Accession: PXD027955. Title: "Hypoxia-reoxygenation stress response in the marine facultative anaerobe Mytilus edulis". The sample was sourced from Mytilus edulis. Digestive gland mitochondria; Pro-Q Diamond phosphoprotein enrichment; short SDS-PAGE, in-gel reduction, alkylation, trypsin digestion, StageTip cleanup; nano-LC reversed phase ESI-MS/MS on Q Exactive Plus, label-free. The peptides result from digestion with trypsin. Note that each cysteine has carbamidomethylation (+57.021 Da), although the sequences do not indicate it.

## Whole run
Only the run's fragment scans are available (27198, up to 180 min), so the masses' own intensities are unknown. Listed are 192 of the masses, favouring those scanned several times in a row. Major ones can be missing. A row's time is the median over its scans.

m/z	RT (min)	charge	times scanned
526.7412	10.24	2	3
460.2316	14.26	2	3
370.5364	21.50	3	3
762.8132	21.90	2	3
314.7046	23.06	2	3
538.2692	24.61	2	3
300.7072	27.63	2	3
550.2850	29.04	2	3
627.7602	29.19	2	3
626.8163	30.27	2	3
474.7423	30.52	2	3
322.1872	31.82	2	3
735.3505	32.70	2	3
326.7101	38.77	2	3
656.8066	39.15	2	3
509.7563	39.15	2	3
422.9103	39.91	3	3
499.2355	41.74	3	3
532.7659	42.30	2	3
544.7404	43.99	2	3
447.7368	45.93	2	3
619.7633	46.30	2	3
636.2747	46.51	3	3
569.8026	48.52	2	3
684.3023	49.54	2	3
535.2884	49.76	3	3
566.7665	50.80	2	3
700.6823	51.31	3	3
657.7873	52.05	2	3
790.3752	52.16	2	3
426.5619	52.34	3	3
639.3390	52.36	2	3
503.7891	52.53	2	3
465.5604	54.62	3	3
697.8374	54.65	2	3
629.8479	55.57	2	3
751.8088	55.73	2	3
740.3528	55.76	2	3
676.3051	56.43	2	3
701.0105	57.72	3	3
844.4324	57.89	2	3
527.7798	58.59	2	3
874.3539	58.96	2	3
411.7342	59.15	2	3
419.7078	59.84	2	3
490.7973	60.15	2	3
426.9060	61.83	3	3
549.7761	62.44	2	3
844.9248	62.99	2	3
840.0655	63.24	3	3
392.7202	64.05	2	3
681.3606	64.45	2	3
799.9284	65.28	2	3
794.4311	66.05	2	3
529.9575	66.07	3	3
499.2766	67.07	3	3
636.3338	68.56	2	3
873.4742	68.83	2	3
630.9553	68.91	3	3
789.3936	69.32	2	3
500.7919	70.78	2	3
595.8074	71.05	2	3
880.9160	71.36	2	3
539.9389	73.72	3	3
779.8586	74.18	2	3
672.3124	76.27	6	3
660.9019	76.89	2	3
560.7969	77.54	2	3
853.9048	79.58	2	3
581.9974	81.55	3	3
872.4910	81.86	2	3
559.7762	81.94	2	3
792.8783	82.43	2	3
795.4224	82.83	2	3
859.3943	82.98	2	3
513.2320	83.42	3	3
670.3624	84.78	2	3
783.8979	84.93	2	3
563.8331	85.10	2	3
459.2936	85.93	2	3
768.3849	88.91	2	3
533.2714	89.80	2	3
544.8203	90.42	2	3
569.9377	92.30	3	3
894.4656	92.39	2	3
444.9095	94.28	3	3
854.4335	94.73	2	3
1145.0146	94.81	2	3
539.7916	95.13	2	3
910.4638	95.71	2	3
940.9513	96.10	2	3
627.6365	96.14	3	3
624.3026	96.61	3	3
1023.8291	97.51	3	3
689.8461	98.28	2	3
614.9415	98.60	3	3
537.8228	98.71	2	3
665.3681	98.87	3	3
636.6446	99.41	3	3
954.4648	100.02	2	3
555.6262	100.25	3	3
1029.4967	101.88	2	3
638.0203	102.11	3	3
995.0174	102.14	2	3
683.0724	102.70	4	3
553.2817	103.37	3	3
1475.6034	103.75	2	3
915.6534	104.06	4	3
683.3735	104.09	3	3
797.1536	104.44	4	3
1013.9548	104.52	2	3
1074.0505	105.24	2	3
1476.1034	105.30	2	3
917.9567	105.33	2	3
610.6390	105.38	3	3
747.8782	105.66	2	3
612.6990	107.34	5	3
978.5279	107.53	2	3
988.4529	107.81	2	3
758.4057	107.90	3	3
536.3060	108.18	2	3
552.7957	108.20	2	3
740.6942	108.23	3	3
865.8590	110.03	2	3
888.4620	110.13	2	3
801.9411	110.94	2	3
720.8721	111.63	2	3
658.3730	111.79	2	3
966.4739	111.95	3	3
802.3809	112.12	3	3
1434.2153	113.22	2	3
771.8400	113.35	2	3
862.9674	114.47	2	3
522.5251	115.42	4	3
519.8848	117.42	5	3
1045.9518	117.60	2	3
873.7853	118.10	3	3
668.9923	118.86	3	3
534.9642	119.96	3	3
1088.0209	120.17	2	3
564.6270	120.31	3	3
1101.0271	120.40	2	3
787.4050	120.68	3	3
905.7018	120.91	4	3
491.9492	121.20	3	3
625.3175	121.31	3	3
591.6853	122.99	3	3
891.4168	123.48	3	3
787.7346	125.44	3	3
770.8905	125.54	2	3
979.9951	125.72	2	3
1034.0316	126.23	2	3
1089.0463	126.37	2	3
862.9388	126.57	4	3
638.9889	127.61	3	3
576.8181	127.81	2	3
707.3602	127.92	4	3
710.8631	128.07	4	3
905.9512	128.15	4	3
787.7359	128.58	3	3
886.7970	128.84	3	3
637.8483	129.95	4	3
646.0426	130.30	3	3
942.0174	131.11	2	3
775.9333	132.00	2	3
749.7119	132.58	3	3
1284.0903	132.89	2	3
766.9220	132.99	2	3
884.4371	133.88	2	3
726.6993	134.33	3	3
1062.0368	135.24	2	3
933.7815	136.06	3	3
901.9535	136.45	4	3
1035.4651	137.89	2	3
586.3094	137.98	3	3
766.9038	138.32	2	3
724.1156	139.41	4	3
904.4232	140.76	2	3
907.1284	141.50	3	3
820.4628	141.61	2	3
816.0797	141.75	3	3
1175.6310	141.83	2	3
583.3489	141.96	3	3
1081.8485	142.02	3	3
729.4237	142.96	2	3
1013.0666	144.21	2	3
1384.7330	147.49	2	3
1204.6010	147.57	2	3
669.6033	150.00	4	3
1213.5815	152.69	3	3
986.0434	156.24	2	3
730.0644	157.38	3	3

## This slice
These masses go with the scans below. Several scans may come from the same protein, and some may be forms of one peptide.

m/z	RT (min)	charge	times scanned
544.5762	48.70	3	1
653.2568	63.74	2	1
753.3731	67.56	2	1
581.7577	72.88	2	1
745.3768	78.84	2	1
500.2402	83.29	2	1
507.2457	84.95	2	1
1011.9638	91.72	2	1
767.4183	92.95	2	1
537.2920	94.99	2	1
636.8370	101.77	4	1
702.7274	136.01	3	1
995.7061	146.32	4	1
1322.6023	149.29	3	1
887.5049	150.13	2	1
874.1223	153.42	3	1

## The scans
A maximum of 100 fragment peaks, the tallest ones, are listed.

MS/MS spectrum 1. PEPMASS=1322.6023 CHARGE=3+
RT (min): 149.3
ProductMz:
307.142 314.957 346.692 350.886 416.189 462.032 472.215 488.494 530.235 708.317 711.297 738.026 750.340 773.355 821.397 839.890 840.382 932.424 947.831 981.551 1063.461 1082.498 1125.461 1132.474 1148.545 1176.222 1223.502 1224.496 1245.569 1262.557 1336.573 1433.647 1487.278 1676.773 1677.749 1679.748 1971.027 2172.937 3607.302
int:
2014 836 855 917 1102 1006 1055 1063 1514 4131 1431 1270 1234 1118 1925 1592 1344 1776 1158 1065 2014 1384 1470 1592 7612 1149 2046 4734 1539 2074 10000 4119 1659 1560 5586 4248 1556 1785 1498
Peak annotations:
307.142,y(2) +CK
708.317,y(5) +CQL
821.397,y(6) +I
1148.545,y(9) +PTE
1677.749,y(14)
932.424,b(8)
1063.461,b(9) +M
1223.502,b(10) +C
1336.573,b(11) +L
1433.647,b(12) +P
1245.569,y(10)-NH3
416.189,internal NPFG
530.235,internal PFGNN
1224.496,b(10) isotope
Shortlist:
* AVTDFFHNMCLPGALTSFYNPFGNNPTEICQLCK with an M+2 precursor - 70%
* AVTDFFHNMCLPGALTSFYN(deam)PFGNNPTEICQLCK with an M+1 precursor - 15%
Either deamidation, or the instrument picked a heavier isotope.

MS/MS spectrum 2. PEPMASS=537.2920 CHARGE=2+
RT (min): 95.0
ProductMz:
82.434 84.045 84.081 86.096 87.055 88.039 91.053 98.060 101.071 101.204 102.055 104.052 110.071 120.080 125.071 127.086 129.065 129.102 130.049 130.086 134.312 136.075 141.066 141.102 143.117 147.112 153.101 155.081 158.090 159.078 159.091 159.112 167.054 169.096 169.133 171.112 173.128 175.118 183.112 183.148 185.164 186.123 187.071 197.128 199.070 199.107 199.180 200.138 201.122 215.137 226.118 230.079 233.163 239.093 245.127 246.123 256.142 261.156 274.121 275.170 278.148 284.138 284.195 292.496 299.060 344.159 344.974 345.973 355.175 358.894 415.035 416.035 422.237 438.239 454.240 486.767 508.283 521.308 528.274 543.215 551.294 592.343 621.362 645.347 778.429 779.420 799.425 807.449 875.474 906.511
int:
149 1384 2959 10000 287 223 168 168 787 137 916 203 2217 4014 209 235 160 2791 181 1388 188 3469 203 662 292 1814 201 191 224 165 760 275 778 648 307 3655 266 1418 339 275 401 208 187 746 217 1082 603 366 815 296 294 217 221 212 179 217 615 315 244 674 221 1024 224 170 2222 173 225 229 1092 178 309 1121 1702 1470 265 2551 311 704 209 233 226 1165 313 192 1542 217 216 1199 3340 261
Peak annotations:
147.112,y(1) +K
275.170,y(3) +GA
422.237,y(4) +F
521.308,y(5) +V
261.156,y(5)^2+
592.343,y(6) +A
875.474,y(8) +PW
438.239,y(8)^2+
486.767,y(9)^2+ +P
199.107,b(2) +TP
129.102,y(1)-H2O
130.086,y(1)-NH3
200.138,y(2)-H2O
201.122,y(2)-NH3
278.148,b(3)-H2O
171.112,a(2)
355.175,internal PWA
454.240,internal PWAV
551.294,internal PPWAV
84.081,immonium K-NH3
120.080,immonium F
159.091,immonium W
Shortlist:
* TPPWAVFGAK - 99%

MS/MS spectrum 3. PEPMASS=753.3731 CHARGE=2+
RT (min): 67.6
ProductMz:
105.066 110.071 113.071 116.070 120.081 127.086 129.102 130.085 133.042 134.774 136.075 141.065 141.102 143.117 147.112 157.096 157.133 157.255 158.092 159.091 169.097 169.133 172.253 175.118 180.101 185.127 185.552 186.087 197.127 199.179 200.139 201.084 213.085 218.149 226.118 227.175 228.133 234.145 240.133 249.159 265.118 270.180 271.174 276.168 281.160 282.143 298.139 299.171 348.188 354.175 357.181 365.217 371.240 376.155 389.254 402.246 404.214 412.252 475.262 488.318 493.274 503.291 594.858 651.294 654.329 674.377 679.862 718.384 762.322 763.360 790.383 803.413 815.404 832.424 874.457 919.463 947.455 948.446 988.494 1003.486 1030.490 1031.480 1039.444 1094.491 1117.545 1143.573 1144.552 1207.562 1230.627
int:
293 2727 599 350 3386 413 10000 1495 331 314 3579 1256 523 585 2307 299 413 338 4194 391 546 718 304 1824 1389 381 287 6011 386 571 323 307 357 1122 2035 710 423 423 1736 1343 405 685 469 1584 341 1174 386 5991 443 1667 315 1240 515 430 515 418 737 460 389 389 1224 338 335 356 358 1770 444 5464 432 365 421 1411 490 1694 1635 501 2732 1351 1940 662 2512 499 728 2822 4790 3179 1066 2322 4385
Peak annotations:
147.112,y(1) +K
218.149,y(2) +A
365.217,y(3) +F
493.274,y(4) +Q
718.384,y(6) +PQ
832.424,y(7) +N
947.455,y(8) +D
1094.491,y(9) +M(ox)
1207.562,y(10) +L
186.087,b(2) +NA
299.171,b(3) +I
412.252,b(4) +L
129.102,y(1)-H2O
130.085,y(1)-NH3
200.139,y(2)-H2O
348.188,y(3)-NH3
475.262,y(4)-H2O
815.404,y(7)-NH3
1030.490,y(9)-CH4SO
1143.573,y(10)-CH4SO
281.160,b(3)-H2O
282.143,b(3)-NH3
158.092,a(2)
271.174,a(3)
354.175,internal PQQ
376.155,internal LM(ox)D
120.081,immonium F
Shortlist:
* NAILM(ox)DNPQQFAK - 99%
Another precursor seems to contribute: FKIENAEGETVLR/2 at m/z 753.40, with y(1) 175.118, b(2) 276.168, b(3) 389.254, y(4) 488.318, y(6) 674.377, y(8) 874.457, y(10) 1117.545, y(11) 1230.627

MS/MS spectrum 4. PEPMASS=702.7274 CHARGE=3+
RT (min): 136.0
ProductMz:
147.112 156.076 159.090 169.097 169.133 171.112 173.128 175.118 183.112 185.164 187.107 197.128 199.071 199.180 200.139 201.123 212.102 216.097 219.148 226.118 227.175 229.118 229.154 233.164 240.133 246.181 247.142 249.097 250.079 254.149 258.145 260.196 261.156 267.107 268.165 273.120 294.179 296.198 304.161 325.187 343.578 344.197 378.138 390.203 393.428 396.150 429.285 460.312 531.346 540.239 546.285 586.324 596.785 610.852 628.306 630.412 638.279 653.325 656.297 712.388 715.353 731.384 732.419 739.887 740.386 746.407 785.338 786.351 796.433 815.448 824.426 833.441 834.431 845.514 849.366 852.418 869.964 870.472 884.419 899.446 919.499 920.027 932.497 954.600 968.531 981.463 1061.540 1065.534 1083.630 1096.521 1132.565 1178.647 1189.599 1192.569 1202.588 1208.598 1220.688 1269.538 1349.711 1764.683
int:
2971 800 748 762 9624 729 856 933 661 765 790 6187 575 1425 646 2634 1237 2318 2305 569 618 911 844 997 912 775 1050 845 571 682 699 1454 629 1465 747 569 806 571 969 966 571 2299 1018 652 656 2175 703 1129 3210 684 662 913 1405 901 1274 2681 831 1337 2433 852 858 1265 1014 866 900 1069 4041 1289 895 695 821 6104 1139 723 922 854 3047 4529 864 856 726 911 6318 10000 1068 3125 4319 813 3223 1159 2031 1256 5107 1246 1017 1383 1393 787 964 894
Peak annotations:
147.112,y(1) +K
260.196,y(2) +L
460.312,y(4) +SL
531.346,y(5) +A
630.412,y(6) +V
954.600,y(9) +PNI
1083.630,y(10) +E
1220.688,y(11) +H
610.852,y(11)^2+
1349.711,y(12) +E
739.887,y(13)^2+ +E
796.433,y(14)^2+ +L
869.964,y(15)^2+ +F
919.499,y(16)^2+ +V
171.112,b(2) +GL
268.165,b(3) +P
731.384,y(13)-NH3^2+
240.133,internal VAS-H2O
258.145,internal VAS
325.187,internal PNI
344.197,internal PVF
378.138,internal EEH-H2O
396.150,internal EEH
586.324,internal PVFLE
740.386,y(13)^2+ isotope
870.472,y(15)^2+ isotope
Shortlist:
* GLPVFLEEHEPNIVASLLK with an M+1 precursor - 99%

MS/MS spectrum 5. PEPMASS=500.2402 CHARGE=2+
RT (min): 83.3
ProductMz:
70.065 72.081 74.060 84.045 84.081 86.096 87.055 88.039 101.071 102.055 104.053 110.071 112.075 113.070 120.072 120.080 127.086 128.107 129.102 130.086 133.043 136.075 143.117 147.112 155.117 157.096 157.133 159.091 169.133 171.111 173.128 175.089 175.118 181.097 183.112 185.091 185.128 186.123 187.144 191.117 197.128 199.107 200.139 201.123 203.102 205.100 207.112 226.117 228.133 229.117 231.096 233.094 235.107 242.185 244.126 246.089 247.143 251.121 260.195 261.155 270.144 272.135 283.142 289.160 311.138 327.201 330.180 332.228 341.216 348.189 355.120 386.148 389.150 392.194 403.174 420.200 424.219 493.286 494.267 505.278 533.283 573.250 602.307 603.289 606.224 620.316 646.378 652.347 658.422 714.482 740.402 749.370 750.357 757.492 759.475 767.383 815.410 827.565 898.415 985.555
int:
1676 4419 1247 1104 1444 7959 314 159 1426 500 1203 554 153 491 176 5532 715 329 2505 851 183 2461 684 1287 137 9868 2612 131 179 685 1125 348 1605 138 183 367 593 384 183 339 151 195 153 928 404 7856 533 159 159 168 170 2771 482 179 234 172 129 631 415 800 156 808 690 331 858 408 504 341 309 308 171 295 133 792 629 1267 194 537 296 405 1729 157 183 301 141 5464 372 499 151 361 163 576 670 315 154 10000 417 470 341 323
Peak annotations:
175.118,y(1) +R
289.160,y(2) +N
420.200,y(3) +M
533.283,y(4) +L
620.316,y(5) +S
767.383,y(6) +F
898.415,y(7) +M
233.094,b(2) +TM
272.135,y(2)-NH3
403.174,y(3)-NH3
602.307,y(5)-H2O
603.289,y(5)-NH3
749.370,y(6)-H2O
750.357,y(6)-NH3
74.060,a(1)
205.100,a(2)
173.128,internal SL-CO
183.112,internal SL-H2O
201.123,internal SL
207.112,internal FS-CO
235.107,internal FS
246.089,internal MN
330.180,internal FSL-H2O
348.189,internal FSL
86.096,immonium L/I
87.055,immonium N
104.053,immonium M
120.080,immonium F
Shortlist:
* TMFSLMNR - 99%

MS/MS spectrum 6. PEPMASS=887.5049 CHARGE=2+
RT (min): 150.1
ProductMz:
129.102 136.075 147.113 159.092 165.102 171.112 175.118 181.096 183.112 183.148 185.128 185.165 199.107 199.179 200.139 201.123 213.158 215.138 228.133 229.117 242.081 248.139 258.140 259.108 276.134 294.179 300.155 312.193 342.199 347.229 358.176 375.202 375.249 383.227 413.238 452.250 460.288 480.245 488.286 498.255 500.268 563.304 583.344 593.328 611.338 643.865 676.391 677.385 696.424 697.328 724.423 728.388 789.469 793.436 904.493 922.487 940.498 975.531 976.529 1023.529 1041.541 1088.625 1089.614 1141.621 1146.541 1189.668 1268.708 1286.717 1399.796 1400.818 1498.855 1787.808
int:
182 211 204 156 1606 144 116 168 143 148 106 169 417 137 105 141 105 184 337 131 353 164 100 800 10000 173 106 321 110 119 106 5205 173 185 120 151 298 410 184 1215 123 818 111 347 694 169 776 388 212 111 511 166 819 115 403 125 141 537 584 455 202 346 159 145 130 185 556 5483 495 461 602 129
Peak annotations:
147.113,y(1) +K
347.229,y(3) +TV
563.304,y(5) +SE
676.391,y(6) +L
789.469,y(7) +I
904.493,y(8) +D
975.531,y(9) +A
1088.625,y(10) +L
1189.668,y(11) +T
1286.717,y(12) +P
643.865,y(12)^2+
1399.796,y(13) +I
1498.855,y(14) +V
276.134,b(2) +FQ
375.202,b(3) +V
488.286,b(4) +I
129.102,y(1)-H2O
1268.708,y(12)-H2O
259.108,b(2)-NH3
358.176,b(3)-NH3
248.139,a(2)
460.288,a(4)
171.112,internal PT-CO
181.096,internal PT-H2O
183.112,internal LS-H2O
185.128,internal LA
185.165,internal VI-CO
199.107,internal PT
200.139,internal QV-CO
201.123,internal LS
213.158,internal VI
215.138,internal TL
228.133,internal QV
229.117,internal DI
294.179,internal IPT-H2O
300.155,internal LAD
312.193,internal IPT
342.199,internal DIL
383.227,internal PTLA
413.238,internal LADI
498.255,internal PTLAD
611.338,internal PTLADI
976.529,y(9) isotope
Shortlist:
* FQVIPTLADILSETVK - 99%

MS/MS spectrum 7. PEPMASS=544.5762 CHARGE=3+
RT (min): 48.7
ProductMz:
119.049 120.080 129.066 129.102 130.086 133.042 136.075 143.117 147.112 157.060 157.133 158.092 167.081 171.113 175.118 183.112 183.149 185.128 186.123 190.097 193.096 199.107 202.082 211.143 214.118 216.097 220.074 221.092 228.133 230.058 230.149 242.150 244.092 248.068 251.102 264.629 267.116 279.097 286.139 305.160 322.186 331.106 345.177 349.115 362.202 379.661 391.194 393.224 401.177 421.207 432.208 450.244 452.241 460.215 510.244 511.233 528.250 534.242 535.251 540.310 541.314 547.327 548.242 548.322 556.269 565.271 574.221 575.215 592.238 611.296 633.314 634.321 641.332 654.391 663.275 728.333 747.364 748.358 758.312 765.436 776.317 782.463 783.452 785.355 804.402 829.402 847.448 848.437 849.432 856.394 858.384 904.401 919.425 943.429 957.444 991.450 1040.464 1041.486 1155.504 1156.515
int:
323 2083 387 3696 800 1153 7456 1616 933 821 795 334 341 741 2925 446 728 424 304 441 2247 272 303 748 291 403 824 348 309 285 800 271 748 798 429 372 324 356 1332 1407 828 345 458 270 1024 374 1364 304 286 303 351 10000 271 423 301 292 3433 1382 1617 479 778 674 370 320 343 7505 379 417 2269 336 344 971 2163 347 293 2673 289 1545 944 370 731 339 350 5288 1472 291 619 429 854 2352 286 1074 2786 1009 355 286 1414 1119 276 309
Peak annotations:
175.118,y(1) +R
322.186,y(2) +F
393.224,y(3) +A
450.244,y(4) +G
565.271,y(5) +D
728.333,y(6) +Y
785.355,y(7) +G
856.394,y(8) +A
943.429,y(9) +S
1155.504,y(11) +DP
248.068,b(2) +CS
349.115,b(3) +T
592.238,b(5) +KD
776.317,b(7) +PS
158.092,y(1)-NH3
305.160,y(2)-NH3
548.242,y(5)-NH3
230.058,b(2)-H2O
331.106,b(3)-H2O
574.221,b(5)-H2O
575.215,b(5)-NH3
758.312,b(7)-H2O
379.661,b(7)-H2O^2+
133.042,a(1)
220.074,a(2)
129.066,internal AG
193.096,internal GY-CO
216.097,internal SAG
221.092,internal GY
230.149,internal TK
244.092,internal DGA
251.102,internal YD-CO
279.097,internal YD
345.177,internal TKD
432.208,internal STKD
120.080,immonium F
136.075,immonium Y
1156.515,y(11) isotope
Shortlist:
* CSTKDPSAGYDGAFR - 99%

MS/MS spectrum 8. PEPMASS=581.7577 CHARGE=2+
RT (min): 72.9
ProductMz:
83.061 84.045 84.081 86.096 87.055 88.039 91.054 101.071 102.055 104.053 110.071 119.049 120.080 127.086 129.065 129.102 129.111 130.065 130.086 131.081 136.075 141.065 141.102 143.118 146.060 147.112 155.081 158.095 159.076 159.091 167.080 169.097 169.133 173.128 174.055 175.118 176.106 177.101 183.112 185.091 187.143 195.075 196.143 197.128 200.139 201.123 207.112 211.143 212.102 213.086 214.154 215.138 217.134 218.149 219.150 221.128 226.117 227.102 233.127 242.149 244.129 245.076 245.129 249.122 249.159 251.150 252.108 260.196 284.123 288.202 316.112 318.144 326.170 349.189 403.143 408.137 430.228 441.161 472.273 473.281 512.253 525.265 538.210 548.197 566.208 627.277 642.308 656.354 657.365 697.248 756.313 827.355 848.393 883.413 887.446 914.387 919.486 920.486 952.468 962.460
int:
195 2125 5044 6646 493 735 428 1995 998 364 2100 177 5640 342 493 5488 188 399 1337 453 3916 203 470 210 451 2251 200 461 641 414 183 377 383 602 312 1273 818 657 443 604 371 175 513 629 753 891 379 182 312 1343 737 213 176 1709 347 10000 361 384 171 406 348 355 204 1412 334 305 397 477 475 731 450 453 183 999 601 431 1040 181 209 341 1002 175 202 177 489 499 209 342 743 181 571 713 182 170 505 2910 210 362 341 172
Peak annotations:
147.112,y(1) +K
218.149,y(2) +A
349.189,y(3) +M
512.253,y(4) +Y
627.277,y(5) +D
756.313,y(6) +E
827.355,y(7) +A
914.387,y(8) +S
249.122,b(2) +TF
129.102,y(1)-H2O
130.086,y(1)-NH3
200.139,y(2)-H2O
201.123,y(2)-NH3
318.144,b(3)-H2O
221.128,a(2)
316.112,internal AED
403.143,internal SAED
408.137,internal EDY
84.045,immonium E-H2O
84.081,immonium K-NH3
88.039,immonium D
102.055,immonium E
104.053,immonium M
120.080,immonium F
136.075,immonium Y
Shortlist:
* TFSAEDYMAK - 99%

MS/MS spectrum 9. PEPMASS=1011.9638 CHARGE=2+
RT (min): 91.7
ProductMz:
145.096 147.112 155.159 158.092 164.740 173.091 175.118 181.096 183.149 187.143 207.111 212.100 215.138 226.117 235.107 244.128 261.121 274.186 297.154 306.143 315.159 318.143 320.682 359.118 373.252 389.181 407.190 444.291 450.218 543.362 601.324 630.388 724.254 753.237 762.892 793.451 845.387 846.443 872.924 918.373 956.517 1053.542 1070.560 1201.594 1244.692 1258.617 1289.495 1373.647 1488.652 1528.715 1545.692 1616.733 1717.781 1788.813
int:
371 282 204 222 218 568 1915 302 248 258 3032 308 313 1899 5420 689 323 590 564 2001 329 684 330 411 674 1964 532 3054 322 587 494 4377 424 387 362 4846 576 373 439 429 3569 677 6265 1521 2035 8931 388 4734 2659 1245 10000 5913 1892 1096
Peak annotations:
175.118,y(1) +R
274.186,y(2) +V
373.252,y(3) +V
444.291,y(4) +A
543.362,y(5) +V
630.388,y(6) +S
793.451,y(7) +Y
956.517,y(8) +Y
1070.560,y(9) +N
1201.594,y(10) +M
1258.617,y(11) +G
1373.647,y(12) +D
1545.692,y(14) +GD
1616.733,y(15) +A
1717.781,y(16) +T
1788.813,y(17) +A
235.107,b(2) +YA
306.143,b(3) +A
407.190,b(4) +T
158.092,y(1)-NH3
1053.542,y(9)-NH3
389.181,b(4)-H2O
207.111,a(2)
145.096,internal AT-CO
173.091,internal AT
226.117,internal AAT-H2O
244.128,internal AAT
359.118,internal AGDD
Shortlist:
* YAATAGDDGMNYYSVAVVR - 99%

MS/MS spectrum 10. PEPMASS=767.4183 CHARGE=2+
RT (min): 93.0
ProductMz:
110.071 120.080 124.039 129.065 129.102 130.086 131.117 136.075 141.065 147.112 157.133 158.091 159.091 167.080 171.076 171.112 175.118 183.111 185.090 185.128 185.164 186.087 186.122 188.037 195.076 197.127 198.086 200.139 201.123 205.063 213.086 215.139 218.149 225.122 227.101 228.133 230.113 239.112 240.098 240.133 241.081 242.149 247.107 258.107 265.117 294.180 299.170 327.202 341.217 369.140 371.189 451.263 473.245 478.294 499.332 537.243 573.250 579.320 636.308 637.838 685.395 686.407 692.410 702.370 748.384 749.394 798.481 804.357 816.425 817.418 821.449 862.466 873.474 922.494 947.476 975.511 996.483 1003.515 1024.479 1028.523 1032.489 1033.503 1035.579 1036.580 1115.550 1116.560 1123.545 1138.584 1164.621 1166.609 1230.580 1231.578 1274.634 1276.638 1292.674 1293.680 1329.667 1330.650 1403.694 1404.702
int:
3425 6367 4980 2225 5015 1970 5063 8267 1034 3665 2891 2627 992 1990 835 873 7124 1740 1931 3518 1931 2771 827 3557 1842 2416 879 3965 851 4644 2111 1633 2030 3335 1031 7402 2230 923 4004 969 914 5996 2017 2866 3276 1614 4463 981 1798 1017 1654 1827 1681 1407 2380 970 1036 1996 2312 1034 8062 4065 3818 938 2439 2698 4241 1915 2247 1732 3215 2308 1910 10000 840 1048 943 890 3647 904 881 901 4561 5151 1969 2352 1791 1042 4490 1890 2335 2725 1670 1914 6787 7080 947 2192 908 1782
Peak annotations:
175.118,y(1) +R
451.263,y(3) +YL
579.320,y(4) +Q
692.410,y(5) +L
821.449,y(6) +E
922.494,y(7) +T
1035.579,y(8) +I
1164.621,y(9) +E
1292.674,y(10) +Q
242.149,b(2) +LQ
158.091,y(1)-NH3
637.838,y(10)-H2O^2+
225.122,b(2)-NH3
371.189,internal QEI
136.075,immonium Y
1036.580,y(8) isotope
1293.680,y(10) isotope
Shortlist:
* LQQEITELQYLR - 99%

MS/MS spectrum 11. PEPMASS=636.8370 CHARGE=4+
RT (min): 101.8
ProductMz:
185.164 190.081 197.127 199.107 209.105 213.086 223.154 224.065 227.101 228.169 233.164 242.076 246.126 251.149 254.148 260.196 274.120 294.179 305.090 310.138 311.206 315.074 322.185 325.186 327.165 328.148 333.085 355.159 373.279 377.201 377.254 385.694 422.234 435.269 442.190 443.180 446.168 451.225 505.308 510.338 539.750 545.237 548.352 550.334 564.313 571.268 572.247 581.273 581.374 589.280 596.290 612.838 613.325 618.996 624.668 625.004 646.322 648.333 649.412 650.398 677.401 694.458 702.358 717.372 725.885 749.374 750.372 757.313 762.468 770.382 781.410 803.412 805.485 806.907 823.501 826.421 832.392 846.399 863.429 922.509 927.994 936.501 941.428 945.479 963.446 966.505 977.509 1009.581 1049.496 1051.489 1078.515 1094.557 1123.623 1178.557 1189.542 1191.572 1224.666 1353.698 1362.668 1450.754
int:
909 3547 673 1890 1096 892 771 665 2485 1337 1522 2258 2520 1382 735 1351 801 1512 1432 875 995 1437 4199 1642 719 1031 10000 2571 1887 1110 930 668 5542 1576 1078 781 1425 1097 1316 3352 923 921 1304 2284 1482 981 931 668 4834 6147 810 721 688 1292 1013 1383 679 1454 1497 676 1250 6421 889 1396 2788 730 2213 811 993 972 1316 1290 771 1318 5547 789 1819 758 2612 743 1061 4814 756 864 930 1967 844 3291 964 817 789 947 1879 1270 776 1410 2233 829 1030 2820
Peak annotations:
260.196,y(2) +IK
373.279,y(3) +L
510.338,y(4) +H
581.374,y(5) +A
694.458,y(6) +I
823.501,y(7) +E
1009.581,y(8) +W
1123.623,y(9) +N
1224.666,y(10) +T
612.838,y(10)^2+
1353.698,y(11) +E
1450.754,y(12) +P
725.885,y(12)^2+
936.501,y(16)^2+
624.668,y(16)^3+
333.085,b(3) +DGC
446.168,b(4) +I
545.237,b(5) +V
770.382,b(7) +KP
385.694,b(7)^2+
966.505,b(9) +PV
1094.557,b(10) +Q
805.485,y(7)-H2O
717.372,y(12)-NH3^2+
927.994,y(16)-NH3^2+
315.074,b(3)-H2O
305.090,a(3)
197.127,internal PV
199.107,internal PE-CO
223.154,internal HL-CO
227.101,internal PE
228.169,internal VK
246.126,internal CI-CO
251.149,internal HL
274.120,internal CI
294.179,internal PPV
310.138,internal PET-H2O
322.185,internal IAH
325.186,internal PVQ
328.148,internal PET
355.159,internal QPE
435.269,internal IAHL
442.190,internal PETN
451.225,internal EIAH
648.333,internal PPVQPE
757.313,internal PETNWE
625.004,y(16)^3+ isotope
Shortlist:
* DGCIVKPPVQPETNWEIAHLIK - 99%
Another precursor seems to contribute: LFTFHADICTLPDTEK/3 at m/z 636.65, with y(3) 377.201, y(5) 589.280, y(7) 803.412, b(7) 832.392, b(8) 945.479, y(8) 963.446

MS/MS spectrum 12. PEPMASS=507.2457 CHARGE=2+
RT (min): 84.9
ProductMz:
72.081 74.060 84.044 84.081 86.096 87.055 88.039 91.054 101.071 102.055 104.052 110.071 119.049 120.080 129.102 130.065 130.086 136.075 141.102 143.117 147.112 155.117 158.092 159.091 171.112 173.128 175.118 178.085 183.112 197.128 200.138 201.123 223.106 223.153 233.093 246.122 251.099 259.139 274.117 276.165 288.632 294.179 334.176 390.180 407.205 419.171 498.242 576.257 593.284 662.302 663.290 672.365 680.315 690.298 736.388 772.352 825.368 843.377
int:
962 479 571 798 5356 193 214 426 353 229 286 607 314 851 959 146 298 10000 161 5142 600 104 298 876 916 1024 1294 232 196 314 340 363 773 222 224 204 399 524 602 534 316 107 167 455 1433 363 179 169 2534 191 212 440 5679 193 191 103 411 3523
Peak annotations:
175.118,y(1) +R
276.165,y(2) +T
407.205,y(3) +M
593.284,y(4) +W
680.315,y(5) +S
843.377,y(6) +Y
171.112,b(2) +GL
334.176,b(3) +Y
158.092,y(1)-NH3
259.139,y(2)-NH3
390.180,y(3)-NH3
576.257,y(4)-NH3
288.632,y(4)-NH3^2+
662.302,y(5)-H2O
663.290,y(5)-NH3
825.368,y(6)-H2O
143.117,a(2)
498.242,parent-H2O^2+
223.106,internal YS-CO
233.093,internal MT
246.122,internal SW-CO
251.099,internal YS
274.117,internal SW
419.171,internal WMT
74.060,immonium T
86.096,immonium L/I
104.052,immonium M
136.075,immonium Y
159.091,immonium W
Shortlist:
* GLYSWMTR - 99%

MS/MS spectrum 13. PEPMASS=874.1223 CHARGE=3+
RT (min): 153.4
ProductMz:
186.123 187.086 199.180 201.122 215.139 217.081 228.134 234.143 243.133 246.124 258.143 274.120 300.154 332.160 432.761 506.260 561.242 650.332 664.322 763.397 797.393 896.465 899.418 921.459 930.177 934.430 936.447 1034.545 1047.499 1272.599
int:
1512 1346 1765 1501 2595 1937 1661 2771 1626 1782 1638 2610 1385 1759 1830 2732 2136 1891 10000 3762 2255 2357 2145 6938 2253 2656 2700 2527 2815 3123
Peak annotations:
234.143,y(2) +SK
506.260,y(5) +GTN
664.322,y(7) +SA
763.397,y(8) +V
921.459,y(10) +SA
1034.545,y(11) +L
274.120,b(2) +SW
934.430,b(8)
1047.499,b(9) +L
246.124,a(2)
201.122,internal SI
215.139,internal LE-CO
217.081,internal TD
243.133,internal LE
258.143,internal SAV
Shortlist:
* SWTDSPLFLLEPSILSAVSAGTNSK - 90%

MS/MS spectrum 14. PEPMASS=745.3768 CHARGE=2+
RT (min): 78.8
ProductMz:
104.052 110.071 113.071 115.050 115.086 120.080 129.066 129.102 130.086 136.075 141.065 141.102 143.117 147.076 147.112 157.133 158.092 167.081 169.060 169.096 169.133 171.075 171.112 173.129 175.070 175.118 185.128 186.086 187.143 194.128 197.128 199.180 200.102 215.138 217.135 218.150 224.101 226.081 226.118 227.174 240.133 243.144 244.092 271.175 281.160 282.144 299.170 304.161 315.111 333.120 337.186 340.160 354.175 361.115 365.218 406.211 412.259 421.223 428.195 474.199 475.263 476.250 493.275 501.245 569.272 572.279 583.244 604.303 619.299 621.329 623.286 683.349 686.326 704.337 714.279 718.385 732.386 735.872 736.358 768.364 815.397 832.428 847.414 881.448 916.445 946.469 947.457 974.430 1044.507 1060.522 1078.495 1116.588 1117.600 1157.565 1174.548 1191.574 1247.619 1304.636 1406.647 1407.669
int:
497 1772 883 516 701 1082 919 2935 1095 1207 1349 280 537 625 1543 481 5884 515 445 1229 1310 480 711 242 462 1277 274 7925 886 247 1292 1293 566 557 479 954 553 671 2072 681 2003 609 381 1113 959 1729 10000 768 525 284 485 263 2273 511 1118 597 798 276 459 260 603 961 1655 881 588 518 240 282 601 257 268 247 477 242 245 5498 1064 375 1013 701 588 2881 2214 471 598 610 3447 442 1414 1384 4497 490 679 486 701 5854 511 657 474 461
Compared with scan 3, this peptide measures about 15.99 Da lighter. The peaks in common include scan 3's b(4), y(1), y(2), y(3), y(4), y(6), y(7) and y(8). Shifted by that mass: scan 3's y(9) to 1078.495, y(10) to 1191.574.
Peak annotations:
147.112,y(1) +K
218.150,y(2) +A
365.218,y(3) +F
493.275,y(4) +Q
621.329,y(5) +Q
718.385,y(6) +P
832.428,y(7) +N
947.457,y(8) +D
1078.495,y(9) +M
1191.574,y(10) +L
186.086,b(2) +NA
299.170,b(3) +I
412.259,b(4) +L
129.102,y(1)-H2O
130.086,y(1)-NH3
475.263,y(4)-H2O
476.250,y(4)-NH3
604.303,y(5)-NH3
815.397,y(7)-NH3
1174.548,y(10)-NH3
169.060,b(2)-NH3
281.160,b(3)-H2O
282.144,b(3)-NH3
158.092,a(2)
271.175,a(3)
157.133,internal AI-CO
185.128,internal AI
199.180,internal IL-CO
226.118,internal PQ
227.174,internal IL
340.160,internal NPQ
354.175,internal PQQ
361.115,internal MDN
474.199,internal LMDN
501.245,internal PQQF
572.279,internal PQQFA
104.052,immonium M
120.080,immonium F
Shortlist:
* NAILMDNPQQFAK - 99%

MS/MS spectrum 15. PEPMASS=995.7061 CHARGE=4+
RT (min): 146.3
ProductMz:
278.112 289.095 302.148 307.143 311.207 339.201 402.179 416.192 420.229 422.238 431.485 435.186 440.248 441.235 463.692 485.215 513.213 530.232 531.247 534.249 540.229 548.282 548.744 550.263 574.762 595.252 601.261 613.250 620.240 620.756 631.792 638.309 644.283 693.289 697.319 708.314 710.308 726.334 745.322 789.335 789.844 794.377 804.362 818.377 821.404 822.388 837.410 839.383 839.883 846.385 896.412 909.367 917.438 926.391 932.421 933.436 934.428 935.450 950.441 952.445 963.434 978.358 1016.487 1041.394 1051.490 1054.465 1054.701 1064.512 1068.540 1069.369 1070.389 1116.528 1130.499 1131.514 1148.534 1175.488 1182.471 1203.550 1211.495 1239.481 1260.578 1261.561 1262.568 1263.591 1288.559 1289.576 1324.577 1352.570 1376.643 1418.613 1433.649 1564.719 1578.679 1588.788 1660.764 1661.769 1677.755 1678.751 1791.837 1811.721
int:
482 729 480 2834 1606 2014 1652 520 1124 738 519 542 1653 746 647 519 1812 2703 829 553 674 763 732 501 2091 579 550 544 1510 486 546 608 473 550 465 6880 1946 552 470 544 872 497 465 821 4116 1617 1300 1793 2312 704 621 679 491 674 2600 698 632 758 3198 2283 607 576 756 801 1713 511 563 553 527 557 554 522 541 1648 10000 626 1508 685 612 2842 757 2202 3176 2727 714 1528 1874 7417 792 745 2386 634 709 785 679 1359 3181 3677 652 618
Peak annotations:
307.143,y(2) +CK
420.229,y(3) +L
548.282,y(4) +Q
708.314,y(5) +C
821.404,y(6) +I
950.441,y(7) +E
1051.490,y(8) +T
1148.534,y(9) +P
574.762,y(9)^2+
1262.568,y(10) +N
631.792,y(10)^2+
1376.643,y(11) +N
1433.649,y(12) +G
1677.755,y(14) +PF
839.383,y(14)^2+
534.249,b(5)
818.377,b(7) +FH
932.421,b(8) +N
540.229,b(9)^2+ +M(ox)
1239.481,b(10) +C
620.240,b(10)^2+
1352.570,b(11) +L
789.335,b(14)^2+ +PGA
1791.837,b(16) +LT
896.412,b(16)^2+
531.247,y(4)-NH3
804.362,y(6)-NH3
1131.514,y(9)-NH3
1660.764,y(14)-NH3
1175.488,b(10)-CH4SO
745.322,b(13)-NH3^2+
1211.495,a(10)
1324.577,a(11)
278.112,internal YN
289.095,internal CQ
302.148,internal PFG
339.201,internal LPGA
402.179,internal ICQ
416.192,internal NPFG
440.248,internal PGALT
530.232,internal PFGNN
601.261,internal PTEIC
789.844,b(14)^2+ isotope
839.883,y(14)^2+ isotope
1678.751,y(14) isotope
Shortlist:
* AVTDFFHNM(ox)CLPGALTSFYNPFGNNPTEICQLCK - 99%

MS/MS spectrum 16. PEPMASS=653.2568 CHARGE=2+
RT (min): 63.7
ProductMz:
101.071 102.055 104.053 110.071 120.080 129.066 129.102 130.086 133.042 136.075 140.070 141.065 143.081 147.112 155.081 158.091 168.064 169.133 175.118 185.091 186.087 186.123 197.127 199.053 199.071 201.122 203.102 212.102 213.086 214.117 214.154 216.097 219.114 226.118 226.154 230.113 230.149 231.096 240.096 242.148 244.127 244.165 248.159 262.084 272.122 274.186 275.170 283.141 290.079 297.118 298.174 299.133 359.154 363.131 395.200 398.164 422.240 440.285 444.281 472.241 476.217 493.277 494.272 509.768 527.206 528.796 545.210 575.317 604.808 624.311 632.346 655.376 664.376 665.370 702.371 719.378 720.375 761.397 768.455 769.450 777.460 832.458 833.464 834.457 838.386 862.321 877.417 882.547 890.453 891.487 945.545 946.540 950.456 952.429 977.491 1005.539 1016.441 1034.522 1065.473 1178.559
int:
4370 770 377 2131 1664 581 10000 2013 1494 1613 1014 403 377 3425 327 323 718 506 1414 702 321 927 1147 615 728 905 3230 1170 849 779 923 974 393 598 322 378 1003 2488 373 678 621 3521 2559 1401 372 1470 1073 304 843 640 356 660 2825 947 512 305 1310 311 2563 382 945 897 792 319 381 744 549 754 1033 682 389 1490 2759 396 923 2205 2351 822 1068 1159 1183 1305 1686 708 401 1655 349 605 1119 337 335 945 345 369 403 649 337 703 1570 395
Peak annotations:
147.112,y(1) +K
275.170,y(3) +GA
422.240,y(4) +F
493.277,y(5) +A
624.311,y(6) +M
1016.441,y(9) +NM(ox)M
290.079,b(2) +CE
129.102,y(1)-H2O
130.086,y(1)-NH3
201.122,y(2)-NH3
838.386,y(8)-CH4SO
952.429,y(9)-CH4SO
133.042,a(1)
262.084,a(2)
102.055,immonium E
104.053,immonium M
120.080,immonium F
Shortlist:
* CENM(ox)MMAFGAK - 50%
* CENMM(ox)MAFGAK - 35%
The doubt is over which residue is modified.

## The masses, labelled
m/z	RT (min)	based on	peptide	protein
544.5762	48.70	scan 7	CSTKDPSAGYDGAFR	MFI2 (A0A8S3SAT8)
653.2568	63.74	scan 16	CENM(ox)MMAFGAK (site uncertain)	MFI2 (A0A8S3SAT8)
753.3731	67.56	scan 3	NAILM(ox)DNPQQFAK	V-type proton ATPase subunit H (A0A8S3RBV9)
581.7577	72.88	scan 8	TFSAEDYMAK	S-adenosyl-L-methionine-dependent tRNA 4-demethylwyosine synthase TYW1 (A0A8S3QYB8)
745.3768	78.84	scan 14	NAILMDNPQQFAK	V-type proton ATPase subunit H (A0A8S3RBV9)
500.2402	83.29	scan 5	TMFSLMNR	V-type proton ATPase subunit H (A0A8S3RBV9)
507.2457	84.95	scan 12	GLYSWMTR	Proteasome subunit beta (A0A8S3RB77)
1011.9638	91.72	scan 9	YAATAGDDGMNYYSVAVVR	MFI2 (A0A8S3SAT8)
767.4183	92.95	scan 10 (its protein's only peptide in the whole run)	LQQEITELQYLR	RALBP1 (A0A8S3RU12) (rests on one peptide)
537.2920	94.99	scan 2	TPPWAVFGAK	S-adenosyl-L-methionine-dependent tRNA 4-demethylwyosine synthase TYW1 (A0A8S3QYB8)
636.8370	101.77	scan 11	DGCIVKPPVQPETNWEIAHLIK	Proteasome subunit beta (A0A8S3RB77)
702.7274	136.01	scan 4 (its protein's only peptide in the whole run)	GLPVFLEEHEPNIVASLLK with an M+1 precursor	RALBP1 (A0A8S3RU12) (rests on one peptide)
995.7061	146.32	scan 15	AVTDFFHNM(ox)CLPGALTSFYNPFGNNPTEICQLCK	MFI2 (A0A8S3SAT8)
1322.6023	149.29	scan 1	AVTDFFHNMCLPGALTSFYNPFGNNPTEICQLCK with an M+2 precursor (uncertain)	MFI2 (A0A8S3SAT8)
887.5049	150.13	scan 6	FQVIPTLADILSETVK	V-type proton ATPase subunit H (A0A8S3RBV9)
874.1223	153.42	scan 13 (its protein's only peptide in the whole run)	SWTDSPLFLLEPSILSAVSAGTNSK	FKTN (A0A8S3UH53) (rests on one peptide)

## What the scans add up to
- Scans 1, 7, 9, 15 and 16: 4 peptides of MFI2 (MEDL_31881, A0A8S3SAT8). These scans cover residues 9-27, 86-119, 126-140 and 302-312 of its 627 residues.
- Scans 2 and 8: 2 peptides of S-adenosyl-L-methionine-dependent tRNA 4-demethylwyosine synthase TYW1 (MEDL_14541, A0A8S3QYB8). These scans cover residues 681-700 of its 722 residues.
- Scans 3, 5, 6 and 14: 3 peptides of V-type proton ATPase subunit H (MEDL_20398, A0A8S3RBV9). These scans cover residues 71-91 and 239-254 of its 464 residues.
- Scans 4 and 10: 2 peptides of RALBP1 (MEDL_24295, A0A8S3RU12). These scans cover residues 895-913 and 1864-1875 of its 1918 residues.
- Scans 11 and 12: 2 peptides of Proteasome subunit beta (MEDL_16952, A0A8S3RB77). These scans cover residues 130-137 and 238-259 of its 262 residues.